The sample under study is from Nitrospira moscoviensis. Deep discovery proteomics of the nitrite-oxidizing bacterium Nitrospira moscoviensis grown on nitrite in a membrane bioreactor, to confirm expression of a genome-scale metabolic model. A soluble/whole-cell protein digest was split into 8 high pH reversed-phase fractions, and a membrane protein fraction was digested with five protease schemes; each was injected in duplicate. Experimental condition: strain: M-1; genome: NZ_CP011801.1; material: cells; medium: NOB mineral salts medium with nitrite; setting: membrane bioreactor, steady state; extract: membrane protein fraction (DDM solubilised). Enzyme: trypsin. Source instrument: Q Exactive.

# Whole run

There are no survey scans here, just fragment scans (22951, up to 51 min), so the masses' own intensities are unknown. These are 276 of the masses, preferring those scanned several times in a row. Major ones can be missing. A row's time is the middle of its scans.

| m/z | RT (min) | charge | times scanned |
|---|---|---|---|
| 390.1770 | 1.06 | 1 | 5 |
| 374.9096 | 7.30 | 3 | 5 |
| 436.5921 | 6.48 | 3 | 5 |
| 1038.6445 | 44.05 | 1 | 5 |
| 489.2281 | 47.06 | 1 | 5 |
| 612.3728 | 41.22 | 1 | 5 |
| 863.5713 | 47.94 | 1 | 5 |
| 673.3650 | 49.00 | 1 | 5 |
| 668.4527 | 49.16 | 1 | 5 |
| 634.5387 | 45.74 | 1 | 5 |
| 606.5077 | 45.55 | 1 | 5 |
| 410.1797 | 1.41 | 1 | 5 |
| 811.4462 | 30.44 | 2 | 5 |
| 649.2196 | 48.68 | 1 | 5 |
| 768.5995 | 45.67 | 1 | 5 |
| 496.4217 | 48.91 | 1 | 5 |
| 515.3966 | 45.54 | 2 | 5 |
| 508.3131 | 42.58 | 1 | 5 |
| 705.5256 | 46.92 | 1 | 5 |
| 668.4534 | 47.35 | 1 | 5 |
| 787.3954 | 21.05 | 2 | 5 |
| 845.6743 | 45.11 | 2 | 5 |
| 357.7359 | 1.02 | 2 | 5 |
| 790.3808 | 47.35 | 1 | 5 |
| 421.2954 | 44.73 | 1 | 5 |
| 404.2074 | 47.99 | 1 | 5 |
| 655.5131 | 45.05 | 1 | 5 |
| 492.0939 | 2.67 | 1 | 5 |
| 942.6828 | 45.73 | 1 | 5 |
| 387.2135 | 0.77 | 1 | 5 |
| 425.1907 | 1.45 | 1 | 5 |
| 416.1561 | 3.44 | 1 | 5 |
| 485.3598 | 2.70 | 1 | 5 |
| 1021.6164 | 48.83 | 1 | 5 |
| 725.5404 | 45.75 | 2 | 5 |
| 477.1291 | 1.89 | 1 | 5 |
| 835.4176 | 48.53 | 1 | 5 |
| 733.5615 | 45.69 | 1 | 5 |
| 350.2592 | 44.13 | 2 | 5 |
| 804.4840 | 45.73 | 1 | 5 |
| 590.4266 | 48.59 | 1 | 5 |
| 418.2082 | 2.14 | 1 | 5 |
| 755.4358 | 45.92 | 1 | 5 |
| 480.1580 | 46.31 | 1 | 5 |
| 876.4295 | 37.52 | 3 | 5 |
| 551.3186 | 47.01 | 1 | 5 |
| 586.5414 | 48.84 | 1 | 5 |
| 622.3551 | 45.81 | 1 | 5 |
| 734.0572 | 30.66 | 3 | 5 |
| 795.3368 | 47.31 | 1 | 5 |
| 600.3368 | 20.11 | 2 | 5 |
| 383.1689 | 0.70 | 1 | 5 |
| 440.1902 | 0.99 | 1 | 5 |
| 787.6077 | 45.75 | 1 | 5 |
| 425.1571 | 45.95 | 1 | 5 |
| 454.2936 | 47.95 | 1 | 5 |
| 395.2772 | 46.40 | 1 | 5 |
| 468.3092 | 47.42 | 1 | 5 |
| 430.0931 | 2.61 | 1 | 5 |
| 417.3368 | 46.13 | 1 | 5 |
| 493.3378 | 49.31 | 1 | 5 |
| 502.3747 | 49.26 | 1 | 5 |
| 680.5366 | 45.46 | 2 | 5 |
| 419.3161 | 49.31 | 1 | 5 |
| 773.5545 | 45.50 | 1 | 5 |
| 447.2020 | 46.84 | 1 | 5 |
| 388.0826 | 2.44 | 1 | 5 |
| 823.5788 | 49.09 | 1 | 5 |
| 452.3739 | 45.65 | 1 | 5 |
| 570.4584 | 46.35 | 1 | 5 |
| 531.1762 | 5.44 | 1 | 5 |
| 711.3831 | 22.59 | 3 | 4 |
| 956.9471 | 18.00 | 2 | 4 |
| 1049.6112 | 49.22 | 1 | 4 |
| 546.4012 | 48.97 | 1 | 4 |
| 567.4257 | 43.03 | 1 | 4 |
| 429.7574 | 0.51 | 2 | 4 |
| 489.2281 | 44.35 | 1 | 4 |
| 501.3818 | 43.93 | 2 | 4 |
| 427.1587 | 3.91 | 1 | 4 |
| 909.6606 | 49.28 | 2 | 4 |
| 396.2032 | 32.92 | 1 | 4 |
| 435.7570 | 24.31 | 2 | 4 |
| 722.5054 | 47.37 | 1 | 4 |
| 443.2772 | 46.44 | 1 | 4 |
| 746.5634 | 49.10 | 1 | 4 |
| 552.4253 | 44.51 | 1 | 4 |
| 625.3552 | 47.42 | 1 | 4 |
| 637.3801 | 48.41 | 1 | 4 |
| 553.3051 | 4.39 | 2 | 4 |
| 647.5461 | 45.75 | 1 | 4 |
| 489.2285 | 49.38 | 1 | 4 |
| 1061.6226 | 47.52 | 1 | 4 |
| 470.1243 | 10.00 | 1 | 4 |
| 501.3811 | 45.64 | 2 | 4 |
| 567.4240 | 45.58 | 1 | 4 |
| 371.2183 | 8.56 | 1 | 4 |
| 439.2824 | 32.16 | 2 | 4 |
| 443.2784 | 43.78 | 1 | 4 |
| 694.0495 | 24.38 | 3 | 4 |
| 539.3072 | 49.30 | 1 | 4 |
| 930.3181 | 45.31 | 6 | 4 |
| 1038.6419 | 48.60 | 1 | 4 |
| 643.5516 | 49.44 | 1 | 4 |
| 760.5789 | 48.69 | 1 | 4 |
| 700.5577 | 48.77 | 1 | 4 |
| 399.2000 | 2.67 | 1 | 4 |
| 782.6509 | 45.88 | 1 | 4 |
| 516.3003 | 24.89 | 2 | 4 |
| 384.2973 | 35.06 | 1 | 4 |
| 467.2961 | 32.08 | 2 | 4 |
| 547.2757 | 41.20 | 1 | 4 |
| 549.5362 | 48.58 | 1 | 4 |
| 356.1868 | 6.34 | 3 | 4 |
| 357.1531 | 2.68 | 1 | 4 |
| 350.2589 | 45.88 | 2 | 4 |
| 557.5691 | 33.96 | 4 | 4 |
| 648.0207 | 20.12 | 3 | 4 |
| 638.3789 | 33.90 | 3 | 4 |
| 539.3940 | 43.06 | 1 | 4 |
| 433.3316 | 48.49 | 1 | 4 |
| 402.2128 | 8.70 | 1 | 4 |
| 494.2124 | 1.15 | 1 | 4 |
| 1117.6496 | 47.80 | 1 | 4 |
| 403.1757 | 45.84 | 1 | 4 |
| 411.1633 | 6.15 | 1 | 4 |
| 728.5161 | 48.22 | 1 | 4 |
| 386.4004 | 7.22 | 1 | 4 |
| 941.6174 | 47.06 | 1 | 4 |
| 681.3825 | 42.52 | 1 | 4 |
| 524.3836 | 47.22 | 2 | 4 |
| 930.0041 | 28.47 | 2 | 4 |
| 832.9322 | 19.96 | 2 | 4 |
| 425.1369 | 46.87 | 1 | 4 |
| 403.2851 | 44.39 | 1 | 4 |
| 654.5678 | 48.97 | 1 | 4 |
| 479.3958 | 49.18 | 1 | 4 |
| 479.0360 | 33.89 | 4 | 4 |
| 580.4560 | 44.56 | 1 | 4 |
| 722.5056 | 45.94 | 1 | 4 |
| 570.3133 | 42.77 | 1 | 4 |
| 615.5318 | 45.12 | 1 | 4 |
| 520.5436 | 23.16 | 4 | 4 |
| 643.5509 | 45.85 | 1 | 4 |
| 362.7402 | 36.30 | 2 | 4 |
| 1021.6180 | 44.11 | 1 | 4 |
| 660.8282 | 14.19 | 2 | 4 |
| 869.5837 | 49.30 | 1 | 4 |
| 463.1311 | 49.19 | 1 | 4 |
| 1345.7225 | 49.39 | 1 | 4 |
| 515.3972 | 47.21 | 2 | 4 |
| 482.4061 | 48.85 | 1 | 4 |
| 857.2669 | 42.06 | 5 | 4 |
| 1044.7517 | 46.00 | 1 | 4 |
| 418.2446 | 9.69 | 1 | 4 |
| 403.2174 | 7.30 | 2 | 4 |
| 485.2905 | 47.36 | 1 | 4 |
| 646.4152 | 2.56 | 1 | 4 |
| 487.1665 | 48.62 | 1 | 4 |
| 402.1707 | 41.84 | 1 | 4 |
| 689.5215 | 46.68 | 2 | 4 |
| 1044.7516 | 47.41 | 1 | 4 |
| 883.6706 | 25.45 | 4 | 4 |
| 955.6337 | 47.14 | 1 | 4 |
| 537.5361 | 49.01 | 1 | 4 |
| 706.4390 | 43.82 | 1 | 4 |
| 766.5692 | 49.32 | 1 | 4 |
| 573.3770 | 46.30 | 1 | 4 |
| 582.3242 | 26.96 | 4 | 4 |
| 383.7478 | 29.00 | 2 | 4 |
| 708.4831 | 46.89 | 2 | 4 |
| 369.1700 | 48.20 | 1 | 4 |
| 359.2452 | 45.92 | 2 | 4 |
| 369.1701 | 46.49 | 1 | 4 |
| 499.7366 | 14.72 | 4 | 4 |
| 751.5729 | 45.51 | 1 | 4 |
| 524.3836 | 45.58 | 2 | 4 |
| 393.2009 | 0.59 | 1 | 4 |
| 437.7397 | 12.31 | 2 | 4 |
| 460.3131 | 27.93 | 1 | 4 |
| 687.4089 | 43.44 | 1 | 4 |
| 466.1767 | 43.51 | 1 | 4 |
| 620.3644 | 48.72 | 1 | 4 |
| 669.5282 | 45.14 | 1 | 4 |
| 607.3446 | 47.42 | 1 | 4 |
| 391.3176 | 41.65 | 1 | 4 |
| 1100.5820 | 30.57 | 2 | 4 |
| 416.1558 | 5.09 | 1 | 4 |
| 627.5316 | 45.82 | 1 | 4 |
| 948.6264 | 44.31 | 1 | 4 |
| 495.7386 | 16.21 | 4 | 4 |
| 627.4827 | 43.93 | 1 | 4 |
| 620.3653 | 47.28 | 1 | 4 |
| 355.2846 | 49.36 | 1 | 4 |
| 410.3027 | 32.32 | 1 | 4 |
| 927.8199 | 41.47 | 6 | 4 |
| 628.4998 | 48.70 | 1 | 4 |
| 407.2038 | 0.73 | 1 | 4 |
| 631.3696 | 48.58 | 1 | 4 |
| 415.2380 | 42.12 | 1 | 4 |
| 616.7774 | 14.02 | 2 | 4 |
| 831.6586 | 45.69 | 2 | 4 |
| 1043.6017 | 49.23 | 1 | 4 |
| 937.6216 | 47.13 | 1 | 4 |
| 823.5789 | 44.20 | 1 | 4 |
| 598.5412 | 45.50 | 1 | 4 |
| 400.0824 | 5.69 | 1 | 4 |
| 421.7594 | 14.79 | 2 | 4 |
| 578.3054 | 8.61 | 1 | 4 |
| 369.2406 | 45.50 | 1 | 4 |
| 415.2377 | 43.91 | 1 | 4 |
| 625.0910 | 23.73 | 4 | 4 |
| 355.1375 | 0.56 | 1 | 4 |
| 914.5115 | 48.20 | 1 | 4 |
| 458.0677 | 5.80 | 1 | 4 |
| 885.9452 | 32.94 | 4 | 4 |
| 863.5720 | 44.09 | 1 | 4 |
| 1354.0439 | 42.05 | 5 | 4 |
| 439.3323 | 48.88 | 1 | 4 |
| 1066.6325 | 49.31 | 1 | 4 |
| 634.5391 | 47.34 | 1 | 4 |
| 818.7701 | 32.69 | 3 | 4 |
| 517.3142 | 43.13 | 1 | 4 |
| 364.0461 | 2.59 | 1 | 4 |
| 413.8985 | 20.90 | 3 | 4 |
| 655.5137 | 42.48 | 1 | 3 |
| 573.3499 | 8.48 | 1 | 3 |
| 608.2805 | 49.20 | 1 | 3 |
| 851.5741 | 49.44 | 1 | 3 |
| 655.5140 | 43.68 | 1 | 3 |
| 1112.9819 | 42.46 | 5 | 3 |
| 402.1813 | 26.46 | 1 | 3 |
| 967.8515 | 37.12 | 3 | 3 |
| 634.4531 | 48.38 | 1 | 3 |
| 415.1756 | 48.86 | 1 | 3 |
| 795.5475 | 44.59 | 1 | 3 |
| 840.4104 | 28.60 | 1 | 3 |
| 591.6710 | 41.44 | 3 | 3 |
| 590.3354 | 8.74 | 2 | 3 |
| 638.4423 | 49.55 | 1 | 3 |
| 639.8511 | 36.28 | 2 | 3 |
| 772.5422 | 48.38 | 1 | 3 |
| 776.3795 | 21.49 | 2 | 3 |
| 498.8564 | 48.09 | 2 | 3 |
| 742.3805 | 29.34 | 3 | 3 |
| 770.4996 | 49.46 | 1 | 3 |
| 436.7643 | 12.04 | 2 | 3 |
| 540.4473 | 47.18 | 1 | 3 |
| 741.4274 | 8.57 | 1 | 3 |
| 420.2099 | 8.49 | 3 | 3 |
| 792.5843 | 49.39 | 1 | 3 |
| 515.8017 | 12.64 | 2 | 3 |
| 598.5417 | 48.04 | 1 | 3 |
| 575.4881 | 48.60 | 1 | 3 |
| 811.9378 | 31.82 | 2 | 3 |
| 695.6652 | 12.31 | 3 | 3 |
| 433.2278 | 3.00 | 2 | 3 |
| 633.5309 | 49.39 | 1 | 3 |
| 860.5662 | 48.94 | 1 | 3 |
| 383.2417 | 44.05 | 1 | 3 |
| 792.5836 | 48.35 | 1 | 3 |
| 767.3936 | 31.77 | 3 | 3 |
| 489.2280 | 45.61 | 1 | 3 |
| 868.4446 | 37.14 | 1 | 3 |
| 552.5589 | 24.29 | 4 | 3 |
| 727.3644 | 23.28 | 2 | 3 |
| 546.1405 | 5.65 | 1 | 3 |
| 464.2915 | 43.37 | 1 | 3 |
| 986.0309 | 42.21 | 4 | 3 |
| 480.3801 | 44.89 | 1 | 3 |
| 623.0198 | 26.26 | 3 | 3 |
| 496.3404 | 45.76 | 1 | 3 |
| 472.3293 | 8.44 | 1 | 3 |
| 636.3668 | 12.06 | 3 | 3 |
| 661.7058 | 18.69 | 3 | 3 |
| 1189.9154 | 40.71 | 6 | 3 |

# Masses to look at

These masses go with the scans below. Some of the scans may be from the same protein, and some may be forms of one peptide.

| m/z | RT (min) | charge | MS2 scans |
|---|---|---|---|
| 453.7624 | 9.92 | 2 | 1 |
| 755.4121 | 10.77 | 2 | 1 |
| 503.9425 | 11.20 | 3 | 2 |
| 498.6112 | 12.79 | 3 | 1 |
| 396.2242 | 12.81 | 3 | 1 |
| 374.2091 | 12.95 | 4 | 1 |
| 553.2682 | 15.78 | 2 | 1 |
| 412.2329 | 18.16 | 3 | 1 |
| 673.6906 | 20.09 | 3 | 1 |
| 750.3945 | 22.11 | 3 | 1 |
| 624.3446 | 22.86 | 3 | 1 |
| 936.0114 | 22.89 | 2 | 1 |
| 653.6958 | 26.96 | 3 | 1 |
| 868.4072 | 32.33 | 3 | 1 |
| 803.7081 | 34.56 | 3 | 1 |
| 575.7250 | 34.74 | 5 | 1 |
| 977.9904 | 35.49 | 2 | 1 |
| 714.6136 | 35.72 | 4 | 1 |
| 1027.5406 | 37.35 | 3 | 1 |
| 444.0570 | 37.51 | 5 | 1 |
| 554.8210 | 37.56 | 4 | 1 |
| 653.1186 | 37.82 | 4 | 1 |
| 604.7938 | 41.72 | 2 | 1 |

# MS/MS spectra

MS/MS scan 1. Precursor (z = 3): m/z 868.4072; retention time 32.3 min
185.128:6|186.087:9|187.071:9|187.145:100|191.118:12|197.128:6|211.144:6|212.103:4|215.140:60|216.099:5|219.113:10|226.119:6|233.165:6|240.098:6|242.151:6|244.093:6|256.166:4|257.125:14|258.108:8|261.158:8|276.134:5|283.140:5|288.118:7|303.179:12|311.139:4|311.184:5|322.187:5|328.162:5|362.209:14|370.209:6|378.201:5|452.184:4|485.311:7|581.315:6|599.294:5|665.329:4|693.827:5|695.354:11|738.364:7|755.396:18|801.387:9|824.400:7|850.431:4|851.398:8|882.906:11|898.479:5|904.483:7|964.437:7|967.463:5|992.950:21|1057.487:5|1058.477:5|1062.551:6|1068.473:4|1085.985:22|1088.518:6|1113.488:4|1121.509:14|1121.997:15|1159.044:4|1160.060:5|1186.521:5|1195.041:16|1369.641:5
Fragment annotation:
mz,ion
322.187,y(2) +FR
755.396,y(5) +NRY
378.201,y(5) 2+
665.329,y(10) 2+
693.827,y(11) 2+ +G
801.387,y(13) 2+ +TN
882.906,y(14) 2+ +Y
964.437,y(15) 2+ +Y
992.950,y(16) 2+ +G
1057.487,y(17) 2+ +E
1085.985,y(18) 2+ +G
1121.509,y(19) 2+ +A
1195.041,y(20) 2+ +F
215.140,b(2) +TL
362.209,b(3) +F
738.364,y(5)-NH3
1068.473,y(8)-NH3
1369.641,y(11)-NH3
1186.521,y(20)-NH3 2+
197.128,b(2)-H2O
187.145,a(2)
187.071,internal-GE
191.118,internal-FA-CO
216.099,internal-TN
219.113,internal-FA
240.098,internal-AGE-H2O
244.093,internal-GEG
258.108,internal-AGE
276.134,internal-FQ
311.139,internal-YF
Putative IDs: {"TLFAGEGYYTNGPFQSDNRYFR": "very strong, 99%"}

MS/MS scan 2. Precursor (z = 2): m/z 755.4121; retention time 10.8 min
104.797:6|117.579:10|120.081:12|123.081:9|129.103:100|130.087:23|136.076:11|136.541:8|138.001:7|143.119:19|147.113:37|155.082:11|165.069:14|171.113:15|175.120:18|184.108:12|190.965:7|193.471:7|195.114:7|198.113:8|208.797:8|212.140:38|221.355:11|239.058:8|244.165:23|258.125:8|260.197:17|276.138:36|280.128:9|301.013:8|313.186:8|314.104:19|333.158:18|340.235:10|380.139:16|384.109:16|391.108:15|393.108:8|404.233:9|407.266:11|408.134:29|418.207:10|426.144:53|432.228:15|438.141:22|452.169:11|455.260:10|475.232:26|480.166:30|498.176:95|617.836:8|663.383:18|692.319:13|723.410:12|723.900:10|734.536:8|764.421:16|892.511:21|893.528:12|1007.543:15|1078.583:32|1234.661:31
Fragment annotation:
mz,ion
147.113,y(1) +K
260.197,y(2) +I
407.266,y(3) +F
663.383,y(6) +GAQ
764.421,y(7) +T
892.511,y(8) +K
1007.543,y(9) +D
1078.583,y(10) +A
1234.661,y(12) +GV
617.836,y(12) 2+
276.138,b(2) +M(ox)K
333.158,b(3) +G
432.228,b(4) +V
129.103,y(1)-H2O
130.087,y(1)-NH3
212.140,b(2)-CH4SO
258.125,b(2)-H2O
404.233,a(4)
723.410,p-CH4SO 2+
120.081,imm(F)
Putative IDs: {"M(ox)KGVADKTGAQFIK": "very strong, 99%"}

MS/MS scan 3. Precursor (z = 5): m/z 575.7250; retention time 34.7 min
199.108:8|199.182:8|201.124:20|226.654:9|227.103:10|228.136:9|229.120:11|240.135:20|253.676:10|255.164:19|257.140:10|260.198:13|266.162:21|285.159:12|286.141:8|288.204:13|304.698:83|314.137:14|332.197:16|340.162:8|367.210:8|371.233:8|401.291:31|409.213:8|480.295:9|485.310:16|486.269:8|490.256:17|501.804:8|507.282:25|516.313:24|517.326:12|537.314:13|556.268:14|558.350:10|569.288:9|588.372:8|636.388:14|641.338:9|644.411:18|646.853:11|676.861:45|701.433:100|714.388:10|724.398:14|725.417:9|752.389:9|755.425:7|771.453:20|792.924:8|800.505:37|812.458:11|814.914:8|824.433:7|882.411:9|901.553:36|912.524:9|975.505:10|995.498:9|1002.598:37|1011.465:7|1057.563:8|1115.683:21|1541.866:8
Fragment annotation:
mz,ion
288.204,y(2) +LR
401.291,y(3) +L
516.313,y(4) +D
644.411,y(5) +K
701.433,y(6) +G
800.505,y(7) +V
901.553,y(8) +T
1002.598,y(9) +T
501.804,y(9) 2+
1115.683,y(10) +L
558.350,y(10) 2+
771.453,y(14) 2+
266.162,b(2) +HK
367.210,b(3) +T
480.295,b(4) +L
537.314,b(5) +G
636.388,b(6) +V
814.914,b(15)-H2O 2+
199.108,internal-PE-CO
201.124,internal-SI
227.103,internal-PE
228.136,internal-VQ
229.120,internal-VE
285.159,internal-GVQ
286.141,internal-GVE
314.137,internal-PES
371.233,internal-TLGV
Putative IDs: {"HKTLGVEGVQFHPESILTTVGKDLLR": "very strong, 99%"}

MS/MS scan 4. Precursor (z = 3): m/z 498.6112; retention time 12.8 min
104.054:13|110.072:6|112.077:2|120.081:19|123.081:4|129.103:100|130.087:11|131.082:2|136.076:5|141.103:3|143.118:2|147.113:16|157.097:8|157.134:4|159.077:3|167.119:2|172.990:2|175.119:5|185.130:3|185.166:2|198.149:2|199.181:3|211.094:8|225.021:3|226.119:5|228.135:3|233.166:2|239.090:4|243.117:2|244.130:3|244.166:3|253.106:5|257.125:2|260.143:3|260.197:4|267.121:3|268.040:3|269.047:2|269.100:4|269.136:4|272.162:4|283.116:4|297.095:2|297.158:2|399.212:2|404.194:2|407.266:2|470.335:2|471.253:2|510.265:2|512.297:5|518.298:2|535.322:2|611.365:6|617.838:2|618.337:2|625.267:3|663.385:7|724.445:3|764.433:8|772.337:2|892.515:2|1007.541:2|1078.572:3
Against scan 2, this peptide measures about 16.00 Da lighter. Recurring here: scan 2's y(2), y(3), y(6), y(7), y(8), y(9), y(10) and y(12) 2+. Moved by the same mass: that scan's b(2) to 260.143.
Fragment annotation:
mz,ion
147.113,y(1) +K
260.197,y(2) +I
407.266,y(3) +F
535.322,y(4) +Q
663.385,y(6) +GA
764.433,y(7) +T
892.515,y(8) +K
1007.541,y(9) +D
1078.572,y(10) +A
617.838,y(12) 2+ +GV
260.143,b(2) +MK
129.103,y(1)-H2O
130.087,y(1)-NH3
518.298,y(4)-NH3
243.117,b(2)-NH3
399.212,b(4)-NH3
471.253,b(10)-H2O 2+
228.135,internal-GVA
257.125,internal-GAQ
404.194,internal-GAQF
104.054,imm(M)
120.081,imm(F)
618.337,y(12) 2+ iso1
Putative IDs: {"MKGVADKTGAQFIK": "very strong, 99%"}

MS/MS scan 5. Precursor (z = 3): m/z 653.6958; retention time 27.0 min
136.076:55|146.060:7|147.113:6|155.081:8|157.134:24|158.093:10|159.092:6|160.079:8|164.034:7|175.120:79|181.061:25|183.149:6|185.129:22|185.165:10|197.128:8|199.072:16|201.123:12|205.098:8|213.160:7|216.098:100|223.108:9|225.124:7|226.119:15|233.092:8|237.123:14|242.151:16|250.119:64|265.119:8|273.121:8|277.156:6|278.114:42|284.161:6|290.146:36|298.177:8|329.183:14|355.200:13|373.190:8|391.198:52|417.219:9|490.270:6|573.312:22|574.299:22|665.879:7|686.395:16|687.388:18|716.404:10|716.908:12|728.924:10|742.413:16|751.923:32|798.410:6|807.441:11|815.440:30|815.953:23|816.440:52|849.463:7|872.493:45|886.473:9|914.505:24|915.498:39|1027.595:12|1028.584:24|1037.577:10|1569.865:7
Fragment annotation:
mz,ion
175.120,y(1) +R
290.146,y(2) +D
742.413,y(6)
665.879,y(11) 2+
716.404,y(12) 2+ +T
751.923,y(13) 2+ +A
815.953,y(14) 2+ +Q
872.493,y(15) 2+ +L
216.098,b(2) +SQ
329.183,b(3) +L
158.093,y(1)-NH3
273.121,y(2)-NH3
1037.577,y(9)-NH3
807.441,y(14)-NH3 2+
199.072,b(2)-NH3
136.076,imm(Y)
716.908,y(12) 2+ iso1
Putative IDs: {"SQLQATYLGVRPLIEDR": "very strong, 99%"}
Likely also present: NYLVELGVGANR, charge 2, m/z 652.85; its peaks: b(2) 278.114, b(3) 391.198, y(4) 417.219, b(4) 490.270, y(6) 573.312, y(7) 686.395, y(8) 815.440, y(9) 914.505, y(10) 1027.595

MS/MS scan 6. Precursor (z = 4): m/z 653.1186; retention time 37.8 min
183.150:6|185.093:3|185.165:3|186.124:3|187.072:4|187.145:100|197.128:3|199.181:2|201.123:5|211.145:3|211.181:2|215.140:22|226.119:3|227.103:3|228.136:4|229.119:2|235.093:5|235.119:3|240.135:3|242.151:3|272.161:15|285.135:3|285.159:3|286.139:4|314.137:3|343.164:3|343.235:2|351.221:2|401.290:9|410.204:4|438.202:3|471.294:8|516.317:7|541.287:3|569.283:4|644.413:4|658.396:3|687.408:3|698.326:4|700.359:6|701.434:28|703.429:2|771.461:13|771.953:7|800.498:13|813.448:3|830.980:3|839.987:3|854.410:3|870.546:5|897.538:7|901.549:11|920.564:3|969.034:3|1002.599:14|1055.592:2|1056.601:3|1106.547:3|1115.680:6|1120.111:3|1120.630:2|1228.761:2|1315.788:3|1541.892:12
Compared with scan 3, this peptide measures about 265.14 Da lighter. Recurring here: scan 3's y(4), y(5), y(6), y(7), y(8), y(9), y(10) and y(14) 2+.
Fragment annotation:
mz,ion
401.290,y(3) +LLR
516.317,y(4) +D
644.413,y(5) +K
701.434,y(6) +G
351.221,y(6) 2+
800.498,y(7) +V
901.549,y(8) +T
1002.599,y(9) +T
1115.680,y(10) +L
1228.761,y(11) +I
1315.788,y(12) +S
658.396,y(12) 2+
1541.892,y(14) +PE
771.461,y(14) 2+
839.987,y(15) 2+ +H
1055.592,y(19) 2+
1120.111,y(20) 2+ +E
215.140,b(2) +TL
272.161,b(3) +G
830.980,y(15)-H2O 2+
969.034,y(17)-NH3 2+
197.128,b(2)-H2O
187.145,a(2)
186.124,internal-GK
187.072,internal-EG
201.123,internal-SI
227.103,internal-PE
228.136,internal-VQ
229.119,internal-VE
235.119,internal-HP
285.135,internal-FH
285.159,internal-GVQ
286.139,internal-GVE
314.137,internal-PES
343.164,internal-GVEG
Putative IDs: {"TLGVEGVQFHPESILTTVGKDLLR": "strong, 90%"}

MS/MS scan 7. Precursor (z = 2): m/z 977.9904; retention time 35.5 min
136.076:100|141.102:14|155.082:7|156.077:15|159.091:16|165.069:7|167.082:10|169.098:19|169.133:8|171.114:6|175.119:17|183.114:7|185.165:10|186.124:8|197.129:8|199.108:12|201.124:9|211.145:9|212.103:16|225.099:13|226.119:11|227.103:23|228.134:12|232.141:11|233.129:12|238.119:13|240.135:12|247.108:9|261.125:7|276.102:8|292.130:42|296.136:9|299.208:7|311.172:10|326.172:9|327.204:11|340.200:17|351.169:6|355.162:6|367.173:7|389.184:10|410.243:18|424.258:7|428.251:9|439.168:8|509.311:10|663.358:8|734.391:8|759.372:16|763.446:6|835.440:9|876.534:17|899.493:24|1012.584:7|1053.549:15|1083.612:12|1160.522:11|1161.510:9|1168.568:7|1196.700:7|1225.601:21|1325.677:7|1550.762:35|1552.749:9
Fragment annotation:
mz,ion
175.119,y(1) +R
663.358,y(6)
734.391,y(7) +A
835.440,y(8) +T
1053.549,y(10) +FA
1168.568,y(11) +D
1225.601,y(12) +G
1550.762,y(15) +PEV
292.130,b(3) +GAY
228.134,internal-GAV
326.172,internal-PEV
136.076,imm(Y)
Putative IDs: {"GAYLPEVGDFATAGAVNFR": "very strong, 99%"}

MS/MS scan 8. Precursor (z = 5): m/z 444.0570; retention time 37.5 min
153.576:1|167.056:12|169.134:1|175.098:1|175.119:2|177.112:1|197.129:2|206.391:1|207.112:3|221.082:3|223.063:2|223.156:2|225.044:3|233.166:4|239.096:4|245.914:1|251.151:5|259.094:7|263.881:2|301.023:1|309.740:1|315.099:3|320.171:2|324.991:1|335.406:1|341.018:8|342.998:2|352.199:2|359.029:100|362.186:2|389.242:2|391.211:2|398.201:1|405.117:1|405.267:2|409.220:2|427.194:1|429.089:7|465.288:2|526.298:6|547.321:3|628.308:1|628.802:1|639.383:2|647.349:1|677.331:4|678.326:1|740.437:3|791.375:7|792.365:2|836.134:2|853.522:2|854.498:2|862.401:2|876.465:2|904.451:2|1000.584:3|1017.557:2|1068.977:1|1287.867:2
Fragment annotation:
mz,ion
389.242,y(3) +LEK
526.298,y(4) +H
639.383,y(5) +I
740.437,y(6) +T
853.522,y(7) +L
1000.584,y(8) +F
391.211,b(3) +AYR
862.401,b(7)
207.112,a(2)
Putative IDs: {"AYRLEDNIIKFLTIHLEK": "strong, 90%"}

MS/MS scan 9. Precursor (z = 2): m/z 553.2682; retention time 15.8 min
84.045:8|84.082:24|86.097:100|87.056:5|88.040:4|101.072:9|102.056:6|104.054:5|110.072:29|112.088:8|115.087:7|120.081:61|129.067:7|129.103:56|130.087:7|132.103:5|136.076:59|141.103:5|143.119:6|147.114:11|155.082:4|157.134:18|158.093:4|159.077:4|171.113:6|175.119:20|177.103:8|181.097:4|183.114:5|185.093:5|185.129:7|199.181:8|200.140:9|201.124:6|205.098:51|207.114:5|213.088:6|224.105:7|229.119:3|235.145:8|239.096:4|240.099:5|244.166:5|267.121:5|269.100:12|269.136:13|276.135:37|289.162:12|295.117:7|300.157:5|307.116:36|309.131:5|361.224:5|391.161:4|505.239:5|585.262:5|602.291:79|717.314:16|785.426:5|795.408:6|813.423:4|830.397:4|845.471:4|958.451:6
Fragment annotation:
mz,ion
175.119,y(1) +R
289.162,y(3) +GG
505.239,y(5) +SE
602.291,y(6) +P
717.314,y(7) +D
830.397,y(8) +I
205.098,b(2) +FG
276.135,b(3) +A
158.093,y(1)-NH3
585.262,y(6)-NH3
177.103,a(2)
101.072,internal-GA-CO
129.067,internal-GA
157.134,internal-AI-CO
185.093,internal-PS
185.129,internal-AI
201.124,internal-ID-CO
213.088,internal-DP
229.119,internal-ID
300.157,internal-AID
84.045,imm(E-H2O)
86.097,imm(L/I)
88.040,imm(D)
102.056,imm(E)
112.088,imm(R-NH3)
120.081,imm(F)
Putative IDs: {"FGAIDPSEGGR": "very strong, 99%"}

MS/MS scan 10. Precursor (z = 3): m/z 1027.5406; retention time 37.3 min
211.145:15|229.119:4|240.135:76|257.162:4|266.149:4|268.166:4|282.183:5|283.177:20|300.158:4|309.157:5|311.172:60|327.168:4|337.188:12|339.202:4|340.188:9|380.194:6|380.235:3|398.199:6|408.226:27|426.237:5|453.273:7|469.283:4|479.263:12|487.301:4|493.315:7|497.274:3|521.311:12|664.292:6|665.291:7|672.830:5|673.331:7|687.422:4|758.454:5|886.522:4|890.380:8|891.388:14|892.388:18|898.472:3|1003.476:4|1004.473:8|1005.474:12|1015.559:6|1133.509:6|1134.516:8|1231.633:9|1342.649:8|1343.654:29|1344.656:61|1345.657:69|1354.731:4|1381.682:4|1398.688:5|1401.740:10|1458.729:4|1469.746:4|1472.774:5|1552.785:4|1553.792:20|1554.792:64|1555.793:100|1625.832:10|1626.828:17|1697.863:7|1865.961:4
Fragment annotation:
mz,ion
487.301,y(4)
687.422,y(6) +TV
758.454,y(7) +A
886.522,y(8) +Q
1015.559,y(9) +E
1231.633,y(11) +SE
1401.740,y(13) +GL
1472.774,y(14) +A
1398.688,b(12)
Putative IDs: {"GILHYVNTWGEQPLAGLSEEQATVQALR": "strong, 90%"}

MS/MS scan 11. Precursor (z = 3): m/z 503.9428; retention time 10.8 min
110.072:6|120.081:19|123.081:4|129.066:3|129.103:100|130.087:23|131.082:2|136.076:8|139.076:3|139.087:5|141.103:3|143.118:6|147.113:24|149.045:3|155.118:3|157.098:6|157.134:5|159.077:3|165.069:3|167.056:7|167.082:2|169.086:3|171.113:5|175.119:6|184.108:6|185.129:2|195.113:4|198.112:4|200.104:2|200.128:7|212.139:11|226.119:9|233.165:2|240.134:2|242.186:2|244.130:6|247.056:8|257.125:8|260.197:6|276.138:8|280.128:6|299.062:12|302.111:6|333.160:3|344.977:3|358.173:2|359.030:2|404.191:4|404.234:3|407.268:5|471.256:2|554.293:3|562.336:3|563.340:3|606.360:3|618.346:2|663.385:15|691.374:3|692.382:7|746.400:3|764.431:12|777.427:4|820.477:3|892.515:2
Same neutral mass as scan 2, in a different charge state and at about the same time. The peaks in common include scan 2's b(2), b(3), y(1), y(2), y(3), y(6) and y(7).
Fragment annotation:
mz,ion
147.113,y(1) +K
260.197,y(2) +I
407.268,y(3) +F
606.360,y(5) +AQ
663.385,y(6) +G
764.431,y(7) +T
276.138,b(2) +M(ox)K
333.160,b(3) +G
167.082,b(3) 2+
129.103,y(1)-H2O
130.087,y(1)-NH3
242.186,y(2)-H2O
212.139,b(2)-CH4SO
554.293,b(6)-CH4SO
257.125,internal-GAQ
358.173,internal-TGAQ
404.191,internal-GAQF
120.081,imm(F)
Putative IDs: {"M(ox)KGVADKTGAQFIK": "very strong, 99%"}

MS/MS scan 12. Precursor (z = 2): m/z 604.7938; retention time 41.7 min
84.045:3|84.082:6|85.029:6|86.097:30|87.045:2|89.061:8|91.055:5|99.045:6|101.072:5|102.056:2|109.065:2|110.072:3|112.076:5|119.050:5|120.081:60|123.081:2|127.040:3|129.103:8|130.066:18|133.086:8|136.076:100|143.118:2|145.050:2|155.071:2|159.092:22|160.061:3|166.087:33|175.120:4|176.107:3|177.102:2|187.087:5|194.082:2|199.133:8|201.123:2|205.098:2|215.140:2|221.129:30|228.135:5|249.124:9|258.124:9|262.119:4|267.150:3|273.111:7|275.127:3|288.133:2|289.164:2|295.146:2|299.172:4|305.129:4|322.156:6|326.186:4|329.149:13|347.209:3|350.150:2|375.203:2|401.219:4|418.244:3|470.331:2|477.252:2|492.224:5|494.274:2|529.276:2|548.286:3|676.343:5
Fragment annotation: -
Putative IDs: not identified

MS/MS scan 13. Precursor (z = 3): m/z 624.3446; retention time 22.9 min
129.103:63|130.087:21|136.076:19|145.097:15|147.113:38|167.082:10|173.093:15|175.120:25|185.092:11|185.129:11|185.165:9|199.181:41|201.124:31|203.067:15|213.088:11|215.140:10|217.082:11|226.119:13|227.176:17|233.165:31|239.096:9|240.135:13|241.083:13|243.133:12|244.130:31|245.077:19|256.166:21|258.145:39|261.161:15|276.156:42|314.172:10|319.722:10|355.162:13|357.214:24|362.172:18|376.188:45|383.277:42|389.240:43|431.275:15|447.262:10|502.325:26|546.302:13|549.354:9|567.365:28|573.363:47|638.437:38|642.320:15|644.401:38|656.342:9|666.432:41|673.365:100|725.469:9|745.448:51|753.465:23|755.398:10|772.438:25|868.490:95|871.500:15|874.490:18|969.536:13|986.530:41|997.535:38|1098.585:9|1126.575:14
Fragment annotation:
mz,ion
147.113,y(1) +K
276.156,y(2) +E
389.240,y(3) +I
502.325,y(4) +L
573.363,y(5) +A
644.401,y(6) +A
745.448,y(7) +T
874.490,y(8) +E
227.176,b(2) +II
383.277,b(3) +R
567.365,b(5) +PS
666.432,b(6) +V
753.465,b(7) +S
868.490,b(8) +D
997.535,b(9) +E
1126.575,b(10) +E
129.103,y(1)-H2O
130.087,y(1)-NH3
258.145,y(2)-H2O
549.354,b(5)-H2O
199.181,a(2)
638.437,a(6)
725.469,a(7)
969.536,a(9)
1098.585,a(10)
145.097,internal-TA-CO
167.082,internal-PS-H2O
173.093,internal-TA
185.092,internal-PS
185.129,internal-AL
203.067,internal-SD
215.140,internal-IE-CO
217.082,internal-DE-CO
226.119,internal-TAA-H2O
243.133,internal-IE
244.130,internal-TAA
245.077,internal-DE
256.166,internal-AAL
357.214,internal-TAAL
Putative IDs: {"IIRPSVSDEETAALIEK": "very strong, 99%"}

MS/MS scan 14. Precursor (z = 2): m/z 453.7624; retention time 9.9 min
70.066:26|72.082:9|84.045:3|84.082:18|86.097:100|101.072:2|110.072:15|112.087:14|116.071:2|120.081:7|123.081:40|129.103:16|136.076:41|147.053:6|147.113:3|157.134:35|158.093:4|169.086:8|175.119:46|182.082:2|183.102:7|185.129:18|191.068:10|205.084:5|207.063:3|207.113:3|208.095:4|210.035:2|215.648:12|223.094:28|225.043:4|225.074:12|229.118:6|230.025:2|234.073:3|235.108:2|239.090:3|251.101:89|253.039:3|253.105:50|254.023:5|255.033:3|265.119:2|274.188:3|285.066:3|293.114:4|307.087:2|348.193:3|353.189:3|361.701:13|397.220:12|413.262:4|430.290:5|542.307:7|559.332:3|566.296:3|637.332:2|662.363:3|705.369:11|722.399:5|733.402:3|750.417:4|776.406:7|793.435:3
Fragment annotation:
mz,ion
175.119,y(1) +R
430.290,y(3) +VR
559.332,y(4) +E
722.399,y(5) +Y
361.701,y(5) 2+
793.435,y(6) +A
397.220,y(6) 2+
185.129,b(2) +LA
348.193,b(3) +Y
158.093,y(1)-NH3
413.262,y(3)-NH3
542.307,y(4)-NH3
705.369,y(5)-NH3
353.189,y(5)-NH3 2+
776.406,y(6)-NH3
157.134,a(2)
207.113,internal-AY-CO
229.118,internal-EV
235.108,internal-AY
265.119,internal-YE-CO
293.114,internal-YE
72.082,imm(V)
84.045,imm(E-H2O)
86.097,imm(L/I)
112.087,imm(R-NH3)
136.076,imm(Y)
Putative IDs: {"LAYEVRR": "very strong, 99%"}

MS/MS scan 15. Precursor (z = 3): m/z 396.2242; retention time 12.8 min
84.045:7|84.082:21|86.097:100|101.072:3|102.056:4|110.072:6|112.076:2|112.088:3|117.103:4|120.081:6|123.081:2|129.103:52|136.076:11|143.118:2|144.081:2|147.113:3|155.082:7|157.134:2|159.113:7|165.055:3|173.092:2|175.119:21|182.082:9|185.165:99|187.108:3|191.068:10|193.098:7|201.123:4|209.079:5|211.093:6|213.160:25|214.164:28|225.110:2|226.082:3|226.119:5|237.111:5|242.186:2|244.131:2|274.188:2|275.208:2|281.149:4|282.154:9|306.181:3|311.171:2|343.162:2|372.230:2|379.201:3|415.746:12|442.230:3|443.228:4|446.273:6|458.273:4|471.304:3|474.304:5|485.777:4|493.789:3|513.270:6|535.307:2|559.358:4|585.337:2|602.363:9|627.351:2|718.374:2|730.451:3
Fragment annotation:
mz,ion
175.119,y(1) +R
372.230,y(6) 2+
415.746,y(7) 2+ +S
493.789,y(9) 2+ +GV
627.351,y(5)-NH3
102.056,a(1)
173.092,a(2)
226.119,internal-GVS-H2O
244.131,internal-GVS
84.045,imm(E-H2O)
86.097,imm(L/I)
112.088,imm(R-NH3)
Putative IDs: {"EAGVSVEAIRR": "strong, 90%"}

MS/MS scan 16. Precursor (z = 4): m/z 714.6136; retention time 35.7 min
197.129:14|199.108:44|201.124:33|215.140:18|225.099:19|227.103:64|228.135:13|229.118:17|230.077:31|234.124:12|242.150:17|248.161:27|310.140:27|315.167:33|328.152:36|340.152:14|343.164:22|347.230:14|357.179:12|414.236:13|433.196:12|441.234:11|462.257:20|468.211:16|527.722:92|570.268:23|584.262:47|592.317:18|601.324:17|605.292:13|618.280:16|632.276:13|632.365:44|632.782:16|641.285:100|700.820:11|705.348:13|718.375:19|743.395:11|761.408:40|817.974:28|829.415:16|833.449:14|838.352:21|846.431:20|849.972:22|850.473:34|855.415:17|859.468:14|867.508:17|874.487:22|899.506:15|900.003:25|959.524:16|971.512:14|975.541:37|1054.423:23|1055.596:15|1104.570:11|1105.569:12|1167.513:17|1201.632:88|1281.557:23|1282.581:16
Fragment annotation:
mz,ion
248.161,y(2) +TK
347.230,y(3) +V
462.257,y(4) +D
632.365,y(6) +GL
761.408,y(7) +E
874.487,y(8) +I
975.541,y(9) +T
1104.570,y(10) +E
1201.632,y(11) +P
601.324,y(11) 2+
225.099,b(2) +SH
433.196,b(4) +AH
618.280,b(6) +GQ
838.352,b(8) +GY
1054.423,b(10) +TD
527.722,b(10) 2+
1167.513,b(11) +L
584.262,b(11) 2+
1281.557,b(12) +N
641.285,b(12) 2+
743.395,y(7)-H2O
592.317,y(11)-H2O 2+
632.276,b(12)-H2O 2+
632.782,b(12)-NH3 2+
197.129,internal-TI-H2O
199.108,internal-PE-CO
201.124,internal-VT
215.140,internal-TI
227.103,internal-PE
228.135,internal-LN
229.118,internal-DL
310.140,internal-PET-H2O
328.152,internal-PET
343.164,internal-DLN
441.234,internal-IPET
1105.569,y(10) iso1
Putative IDs: {"SHAHGQGYTDLNFIIPETIEGLDVTK": "very strong, 99%"}

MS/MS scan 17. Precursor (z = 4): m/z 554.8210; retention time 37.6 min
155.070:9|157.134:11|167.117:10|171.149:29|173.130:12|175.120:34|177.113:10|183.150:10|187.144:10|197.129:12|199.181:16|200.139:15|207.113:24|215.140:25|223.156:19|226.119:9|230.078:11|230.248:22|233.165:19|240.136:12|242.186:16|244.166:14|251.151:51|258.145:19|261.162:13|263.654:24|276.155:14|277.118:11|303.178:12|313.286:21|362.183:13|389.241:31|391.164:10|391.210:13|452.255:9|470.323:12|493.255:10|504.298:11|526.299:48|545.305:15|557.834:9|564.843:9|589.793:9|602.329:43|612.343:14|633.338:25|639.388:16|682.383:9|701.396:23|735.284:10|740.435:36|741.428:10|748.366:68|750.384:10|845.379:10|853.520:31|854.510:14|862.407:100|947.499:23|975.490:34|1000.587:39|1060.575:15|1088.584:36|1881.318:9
Same neutral mass as scan 8, at another charge and at about the same time. Recurring here: scan 8's b(3), b(7), y(3), y(4), y(5), y(6), y(7) and y(8).
Fragment annotation:
mz,ion
276.155,y(2) +EK
389.241,y(3) +L
526.299,y(4) +H
263.654,y(4) 2+
639.388,y(5) +I
740.435,y(6) +T
853.520,y(7) +L
1000.587,y(8) +F
564.843,y(9) 2+ +K
391.210,b(3) +AYR
504.298,b(4) +L
633.338,b(5) +E
748.366,b(6) +D
862.407,b(7) +N
975.490,b(8) +I
1088.584,b(9) +I
682.383,b(11) 2+ +KF
258.145,y(2)-H2O
845.379,b(7)-NH3
207.113,a(2)
947.499,a(8)
187.144,internal-LT-CO
197.129,internal-LT-H2O
215.140,internal-LT
223.156,internal-IH-CO
230.078,internal-DN
233.165,internal-FL-CO
242.186,internal-IK
251.151,internal-IH
261.162,internal-FL
Putative IDs: {"AYRLEDNIIKFLTIHLEK": "very strong, 99%"}

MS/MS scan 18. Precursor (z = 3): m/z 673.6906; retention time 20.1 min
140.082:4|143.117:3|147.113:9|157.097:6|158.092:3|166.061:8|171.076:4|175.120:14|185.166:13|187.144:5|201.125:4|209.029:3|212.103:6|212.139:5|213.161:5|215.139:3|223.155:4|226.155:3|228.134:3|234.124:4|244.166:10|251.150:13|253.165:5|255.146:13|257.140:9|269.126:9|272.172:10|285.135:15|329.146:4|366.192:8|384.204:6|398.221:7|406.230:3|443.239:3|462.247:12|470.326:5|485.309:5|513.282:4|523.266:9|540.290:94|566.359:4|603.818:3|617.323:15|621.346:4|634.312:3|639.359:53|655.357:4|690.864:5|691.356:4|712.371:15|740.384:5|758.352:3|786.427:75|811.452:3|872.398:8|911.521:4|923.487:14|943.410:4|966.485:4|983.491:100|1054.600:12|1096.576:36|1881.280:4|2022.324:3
Fragment annotation:
mz,ion
175.120,y(1) +R
272.172,y(2) +P
443.239,y(4) +GN
540.290,y(5) +P
639.359,y(6) +V
786.427,y(7) +F
923.487,y(8) +H
462.247,y(8) 2+
513.282,b(4)
257.140,b(4) 2+
655.357,b(6) +AA
712.371,b(7) +G
811.452,b(8) +V
406.230,b(8) 2+
983.491,b(10) +GD
1096.576,b(11) +I
617.323,b(12) 2+ +H
690.864,b(13) 2+ +F
740.384,b(14) 2+ +V
158.092,y(1)-NH3
255.146,y(2)-NH3
523.266,y(5)-NH3
253.165,b(2)-NH3
157.097,internal-GV
212.103,internal-NP
223.155,internal-IH-CO
228.134,internal-AGV
251.150,internal-IH
269.126,internal-PGN
285.135,internal-HF
329.146,internal-EAAG
384.204,internal-HFV
398.221,internal-IHF
Putative IDs: {"LRNEAAGVGDIHFVPGNPR": "very strong, 99%"}

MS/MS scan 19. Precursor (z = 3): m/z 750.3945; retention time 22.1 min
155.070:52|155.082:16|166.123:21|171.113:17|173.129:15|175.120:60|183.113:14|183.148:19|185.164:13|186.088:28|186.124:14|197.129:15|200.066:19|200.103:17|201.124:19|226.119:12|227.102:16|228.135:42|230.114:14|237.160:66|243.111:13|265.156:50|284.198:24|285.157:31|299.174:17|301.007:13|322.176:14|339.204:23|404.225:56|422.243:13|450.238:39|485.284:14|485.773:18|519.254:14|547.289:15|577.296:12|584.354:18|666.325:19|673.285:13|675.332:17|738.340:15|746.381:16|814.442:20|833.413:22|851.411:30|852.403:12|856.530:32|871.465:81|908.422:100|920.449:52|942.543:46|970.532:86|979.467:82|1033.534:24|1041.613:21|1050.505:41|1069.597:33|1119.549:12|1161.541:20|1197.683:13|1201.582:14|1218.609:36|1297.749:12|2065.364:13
Fragment annotation:
mz,ion
175.120,y(1) +R
404.225,y(3) +TQ
519.254,y(4) +D
666.325,y(5) +F
851.411,y(7) +GQ
908.422,y(8) +G
979.467,y(9) +A
1050.505,y(10) +A
485.284,b(4)
584.354,b(5) +V
814.442,b(7) +TE
871.465,b(8) +G
970.532,b(9) +V
485.773,b(9) 2+
1069.597,b(10) +V
1161.541,y(11)-NH3
942.543,a(9)
1041.613,a(10)
186.088,internal-AGG
200.103,internal-AAG
243.111,internal-GGQ
299.174,internal-VQA
Putative IDs: {"TRQVVTEGVVQAAGGQFDTQR with an M+2 precursor": "very strong, 99%"}

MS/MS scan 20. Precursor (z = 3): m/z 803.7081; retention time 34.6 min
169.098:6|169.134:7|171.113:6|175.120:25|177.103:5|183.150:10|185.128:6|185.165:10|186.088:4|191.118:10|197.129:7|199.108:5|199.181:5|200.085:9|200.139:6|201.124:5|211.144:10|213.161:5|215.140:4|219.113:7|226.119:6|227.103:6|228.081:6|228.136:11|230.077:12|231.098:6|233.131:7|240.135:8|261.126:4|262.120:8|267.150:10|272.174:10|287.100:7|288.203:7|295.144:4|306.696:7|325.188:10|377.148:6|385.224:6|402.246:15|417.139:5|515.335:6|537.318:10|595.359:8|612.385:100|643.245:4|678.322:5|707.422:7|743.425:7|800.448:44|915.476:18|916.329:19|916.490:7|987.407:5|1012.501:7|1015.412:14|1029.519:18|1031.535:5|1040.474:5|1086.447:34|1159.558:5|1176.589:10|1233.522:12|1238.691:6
Fragment annotation:
mz,ion
175.120,y(1) +R
288.203,y(2) +L
402.246,y(3) +N
515.335,y(4) +I
612.385,y(5) +P
306.696,y(5) 2+
743.425,y(6) +M
800.448,y(7) +G
915.476,y(8) +D
1029.519,y(9) +N
1176.589,y(10) +F
643.245,b(6)
1015.412,b(10)
1086.447,b(11) +A
1233.522,b(12) +F
385.224,y(3)-NH3
595.359,y(5)-NH3
1012.501,y(9)-NH3
1159.558,y(10)-NH3
177.103,a(2)
171.113,internal-VA
183.150,internal-PI-CO
191.118,internal-AF-CO
200.139,internal-IN-CO
211.144,internal-PI
219.113,internal-AF
228.136,internal-IN
230.077,internal-ND
262.120,internal-FN
267.150,internal-FF-CO
287.100,internal-NDG
295.144,internal-FF
325.188,internal-PIN
377.148,internal-FND
Putative IDs: {"GFDADHGTDVAFFNDGMPINLR": "very strong, 99%"}

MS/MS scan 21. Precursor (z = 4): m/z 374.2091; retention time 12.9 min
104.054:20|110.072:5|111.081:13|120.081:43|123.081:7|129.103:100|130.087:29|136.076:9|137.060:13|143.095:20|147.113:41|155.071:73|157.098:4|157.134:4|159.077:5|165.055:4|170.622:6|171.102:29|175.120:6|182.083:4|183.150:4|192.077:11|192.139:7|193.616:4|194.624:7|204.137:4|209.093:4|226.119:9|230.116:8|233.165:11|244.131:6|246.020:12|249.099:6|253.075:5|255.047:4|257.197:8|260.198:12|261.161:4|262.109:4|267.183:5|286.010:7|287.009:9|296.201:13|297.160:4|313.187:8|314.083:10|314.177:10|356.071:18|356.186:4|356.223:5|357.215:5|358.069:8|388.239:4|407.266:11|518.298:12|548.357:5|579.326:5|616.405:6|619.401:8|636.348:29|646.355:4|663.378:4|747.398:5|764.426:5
The same neutral mass as scan 4, in a different charge state and at about the same time. Recurring here: that scan's y(1), y(2), y(3), y(6) and y(7).
Fragment annotation:
mz,ion
147.113,y(1) +K
260.198,y(2) +I
407.266,y(3) +F
204.137,y(3) 2+
663.378,y(6) +GAQ
764.426,y(7) +T
244.131,b(7) 3+
129.103,y(1)-H2O
130.087,y(1)-NH3
518.298,y(4)-NH3
646.355,y(6)-NH3
747.398,y(7)-NH3
230.116,internal-TGA
104.054,imm(M)
120.081,imm(F)
Putative IDs: {"MKGVADKTGAQFIK": "strong, 90%"}

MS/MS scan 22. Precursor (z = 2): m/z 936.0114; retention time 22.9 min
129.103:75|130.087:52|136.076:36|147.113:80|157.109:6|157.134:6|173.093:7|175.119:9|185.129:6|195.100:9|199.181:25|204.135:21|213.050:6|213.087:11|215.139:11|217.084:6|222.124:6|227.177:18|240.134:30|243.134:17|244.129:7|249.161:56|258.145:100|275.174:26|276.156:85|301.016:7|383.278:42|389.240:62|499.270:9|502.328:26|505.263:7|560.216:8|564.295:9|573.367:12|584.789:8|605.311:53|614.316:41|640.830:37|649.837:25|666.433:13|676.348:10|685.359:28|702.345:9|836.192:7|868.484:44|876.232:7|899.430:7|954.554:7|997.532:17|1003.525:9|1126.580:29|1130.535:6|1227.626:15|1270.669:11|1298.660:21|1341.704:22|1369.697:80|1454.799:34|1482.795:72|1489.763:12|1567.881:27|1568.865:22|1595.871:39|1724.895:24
Same neutral mass as scan 13, at another charge and at about the same time. Recurring here: that scan's b(8), b(9), b(10), y(1), y(2), y(3), y(4) and y(5).
Fragment annotation:
mz,ion
147.113,y(1) +K
276.156,y(2) +E
389.240,y(3) +I
502.328,y(4) +L
573.367,y(5) +A
1003.525,y(9)
227.177,b(2) +II
383.278,b(3) +R
666.433,b(6) +PSV
868.484,b(8) +SD
997.532,b(9) +E
499.270,b(9) 2+
1126.580,b(10) +E
1227.626,b(11) +T
614.316,b(11) 2+
1298.660,b(12) +A
649.837,b(12) 2+
1369.697,b(13) +A
685.359,b(13) 2+
1482.795,b(14) +L
1595.871,b(15) +I
1724.895,b(16) +E
129.103,y(1)-H2O
130.087,y(1)-NH3
258.145,y(2)-H2O
605.311,b(11)-H2O 2+
640.830,b(12)-H2O 2+
676.348,b(13)-H2O 2+
199.181,a(2)
1270.669,a(12)
1341.704,a(13)
1454.799,a(14)
1567.881,a(15)
157.134,internal-AL-CO
173.093,internal-TA
185.129,internal-AL
215.139,internal-IE-CO
243.134,internal-IE
244.129,internal-TAA
Putative IDs: {"IIRPSVSDEETAALIEK": "very strong, 99%"}

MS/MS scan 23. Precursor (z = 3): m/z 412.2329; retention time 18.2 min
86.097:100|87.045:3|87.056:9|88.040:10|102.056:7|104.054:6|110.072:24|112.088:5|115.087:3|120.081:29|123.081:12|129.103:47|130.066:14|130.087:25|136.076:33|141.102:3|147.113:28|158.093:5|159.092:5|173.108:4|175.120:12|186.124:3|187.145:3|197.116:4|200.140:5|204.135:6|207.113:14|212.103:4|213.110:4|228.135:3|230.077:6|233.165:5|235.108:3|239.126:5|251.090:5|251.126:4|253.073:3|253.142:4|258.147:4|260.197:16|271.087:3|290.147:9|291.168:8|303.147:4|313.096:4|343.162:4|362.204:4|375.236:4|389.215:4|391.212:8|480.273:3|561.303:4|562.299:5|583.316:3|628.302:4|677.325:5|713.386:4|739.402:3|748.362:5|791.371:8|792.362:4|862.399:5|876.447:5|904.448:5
Compared with scan 17, this peptide measures about 981.58 Da lighter. The peaks in common include that scan's b(3), b(6) and b(7).
Fragment annotation:
mz,ion
147.113,y(1) +K
260.197,y(2) +I
187.145,y(3) 2+ +I
235.108,b(2) +AY
391.212,b(3) +R
748.362,b(6) +LED
862.399,b(7) +N
129.103,y(1)-H2O
130.087,y(1)-NH3
713.386,y(6)-H2O
207.113,a(2)
200.140,internal-NI-CO
228.135,internal-NI
230.077,internal-DN
343.162,internal-DNI
562.299,internal-YRLE
86.097,imm(L/I)
87.056,imm(N)
88.040,imm(D)
102.056,imm(E)
112.088,imm(R-NH3)
136.076,imm(Y)
Putative IDs: {"AYRLEDNIIK": "very strong, 99%"}

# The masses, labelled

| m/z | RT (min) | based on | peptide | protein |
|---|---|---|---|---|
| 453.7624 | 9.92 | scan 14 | LAYEVRR | rpsF |
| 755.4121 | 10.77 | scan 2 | M(ox)KGVADKTGAQFIK | rpsF |
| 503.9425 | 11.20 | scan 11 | M(ox)KGVADKTGAQFIK | rpsF |
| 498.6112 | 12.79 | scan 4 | MKGVADKTGAQFIK | rpsF |
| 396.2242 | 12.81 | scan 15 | EAGVSVEAIRR | pabA |
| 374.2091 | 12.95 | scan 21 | MKGVADKTGAQFIK | rpsF |
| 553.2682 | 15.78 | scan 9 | FGAIDPSEGGR | Putative TonB-dependent receptor (A0A0K2G8T2) |
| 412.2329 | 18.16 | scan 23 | AYRLEDNIIK | rpsF |
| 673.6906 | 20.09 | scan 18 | LRNEAAGVGDIHFVPGNPR | Putative TonB-dependent receptor (A0A0K2G8T2) |
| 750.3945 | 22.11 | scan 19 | TRQVVTEGVVQAAGGQFDTQR with an M+2 precursor | Putative TonB-dependent receptor (A0A0K2G8T2) |
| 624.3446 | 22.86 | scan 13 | IIRPSVSDEETAALIEK | rpsF |
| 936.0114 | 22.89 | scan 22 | IIRPSVSDEETAALIEK | rpsF |
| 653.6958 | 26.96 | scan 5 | SQLQATYLGVRPLIEDR | Putative TonB-dependent receptor (A0A0K2G8T2) |
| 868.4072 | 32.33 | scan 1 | TLFAGEGYYTNGPFQSDNRYFR | Putative TonB-dependent receptor (A0A0K2G8T2) |
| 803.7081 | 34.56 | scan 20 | GFDADHGTDVAFFNDGMPINLR | Putative TonB-dependent receptor (A0A0K2G8T2) |
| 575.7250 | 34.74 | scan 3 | HKTLGVEGVQFHPESILTTVGKDLLR | pabA |
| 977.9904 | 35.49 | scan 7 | GAYLPEVGDFATAGAVNFR | Putative TonB-dependent receptor (A0A0K2G8T2) |
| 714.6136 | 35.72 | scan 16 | SHAHGQGYTDLNFIIPETIEGLDVTK | Putative TonB-dependent receptor (A0A0K2G8T2) |
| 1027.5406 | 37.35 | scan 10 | GILHYVNTWGEQPLAGLSEEQATVQALR | Putative Proteasome, beta subunit (A0A0K2G8F0) |
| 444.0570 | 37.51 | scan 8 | AYRLEDNIIKFLTIHLEK | rpsF |
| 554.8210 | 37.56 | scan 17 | AYRLEDNIIKFLTIHLEK | rpsF |
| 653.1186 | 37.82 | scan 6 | TLGVEGVQFHPESILTTVGKDLLR | pabA |
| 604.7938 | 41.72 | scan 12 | not assigned | - |

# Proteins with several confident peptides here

- Scans 1, 5, 7, 9, 16, 18, 19 and 20: 8 peptides of Putative TonB-dependent receptor (NITMOv2_0566, A0A0K2G8T2). These scans cover residues 98-185, 199-220, 267-277, 589-605 and 657-675 of its 685 residues.
- Scans 2, 4, 8, 11, 13, 14, 17, 21, 22 and 23: 5 peptides of Small ribosomal subunit protein bS6 (rpsF, A0A0K2G8Z5). These scans cover residues 9-39, 48-54 and 78-95 of its 115 residues.
- Scans 3, 6 and 15: 3 peptides of Aminodeoxychorismate synthase, subunit II (pabA, A0A0K2GDM0). These scans cover residues 58-68 and 157-182 of its 187 residues.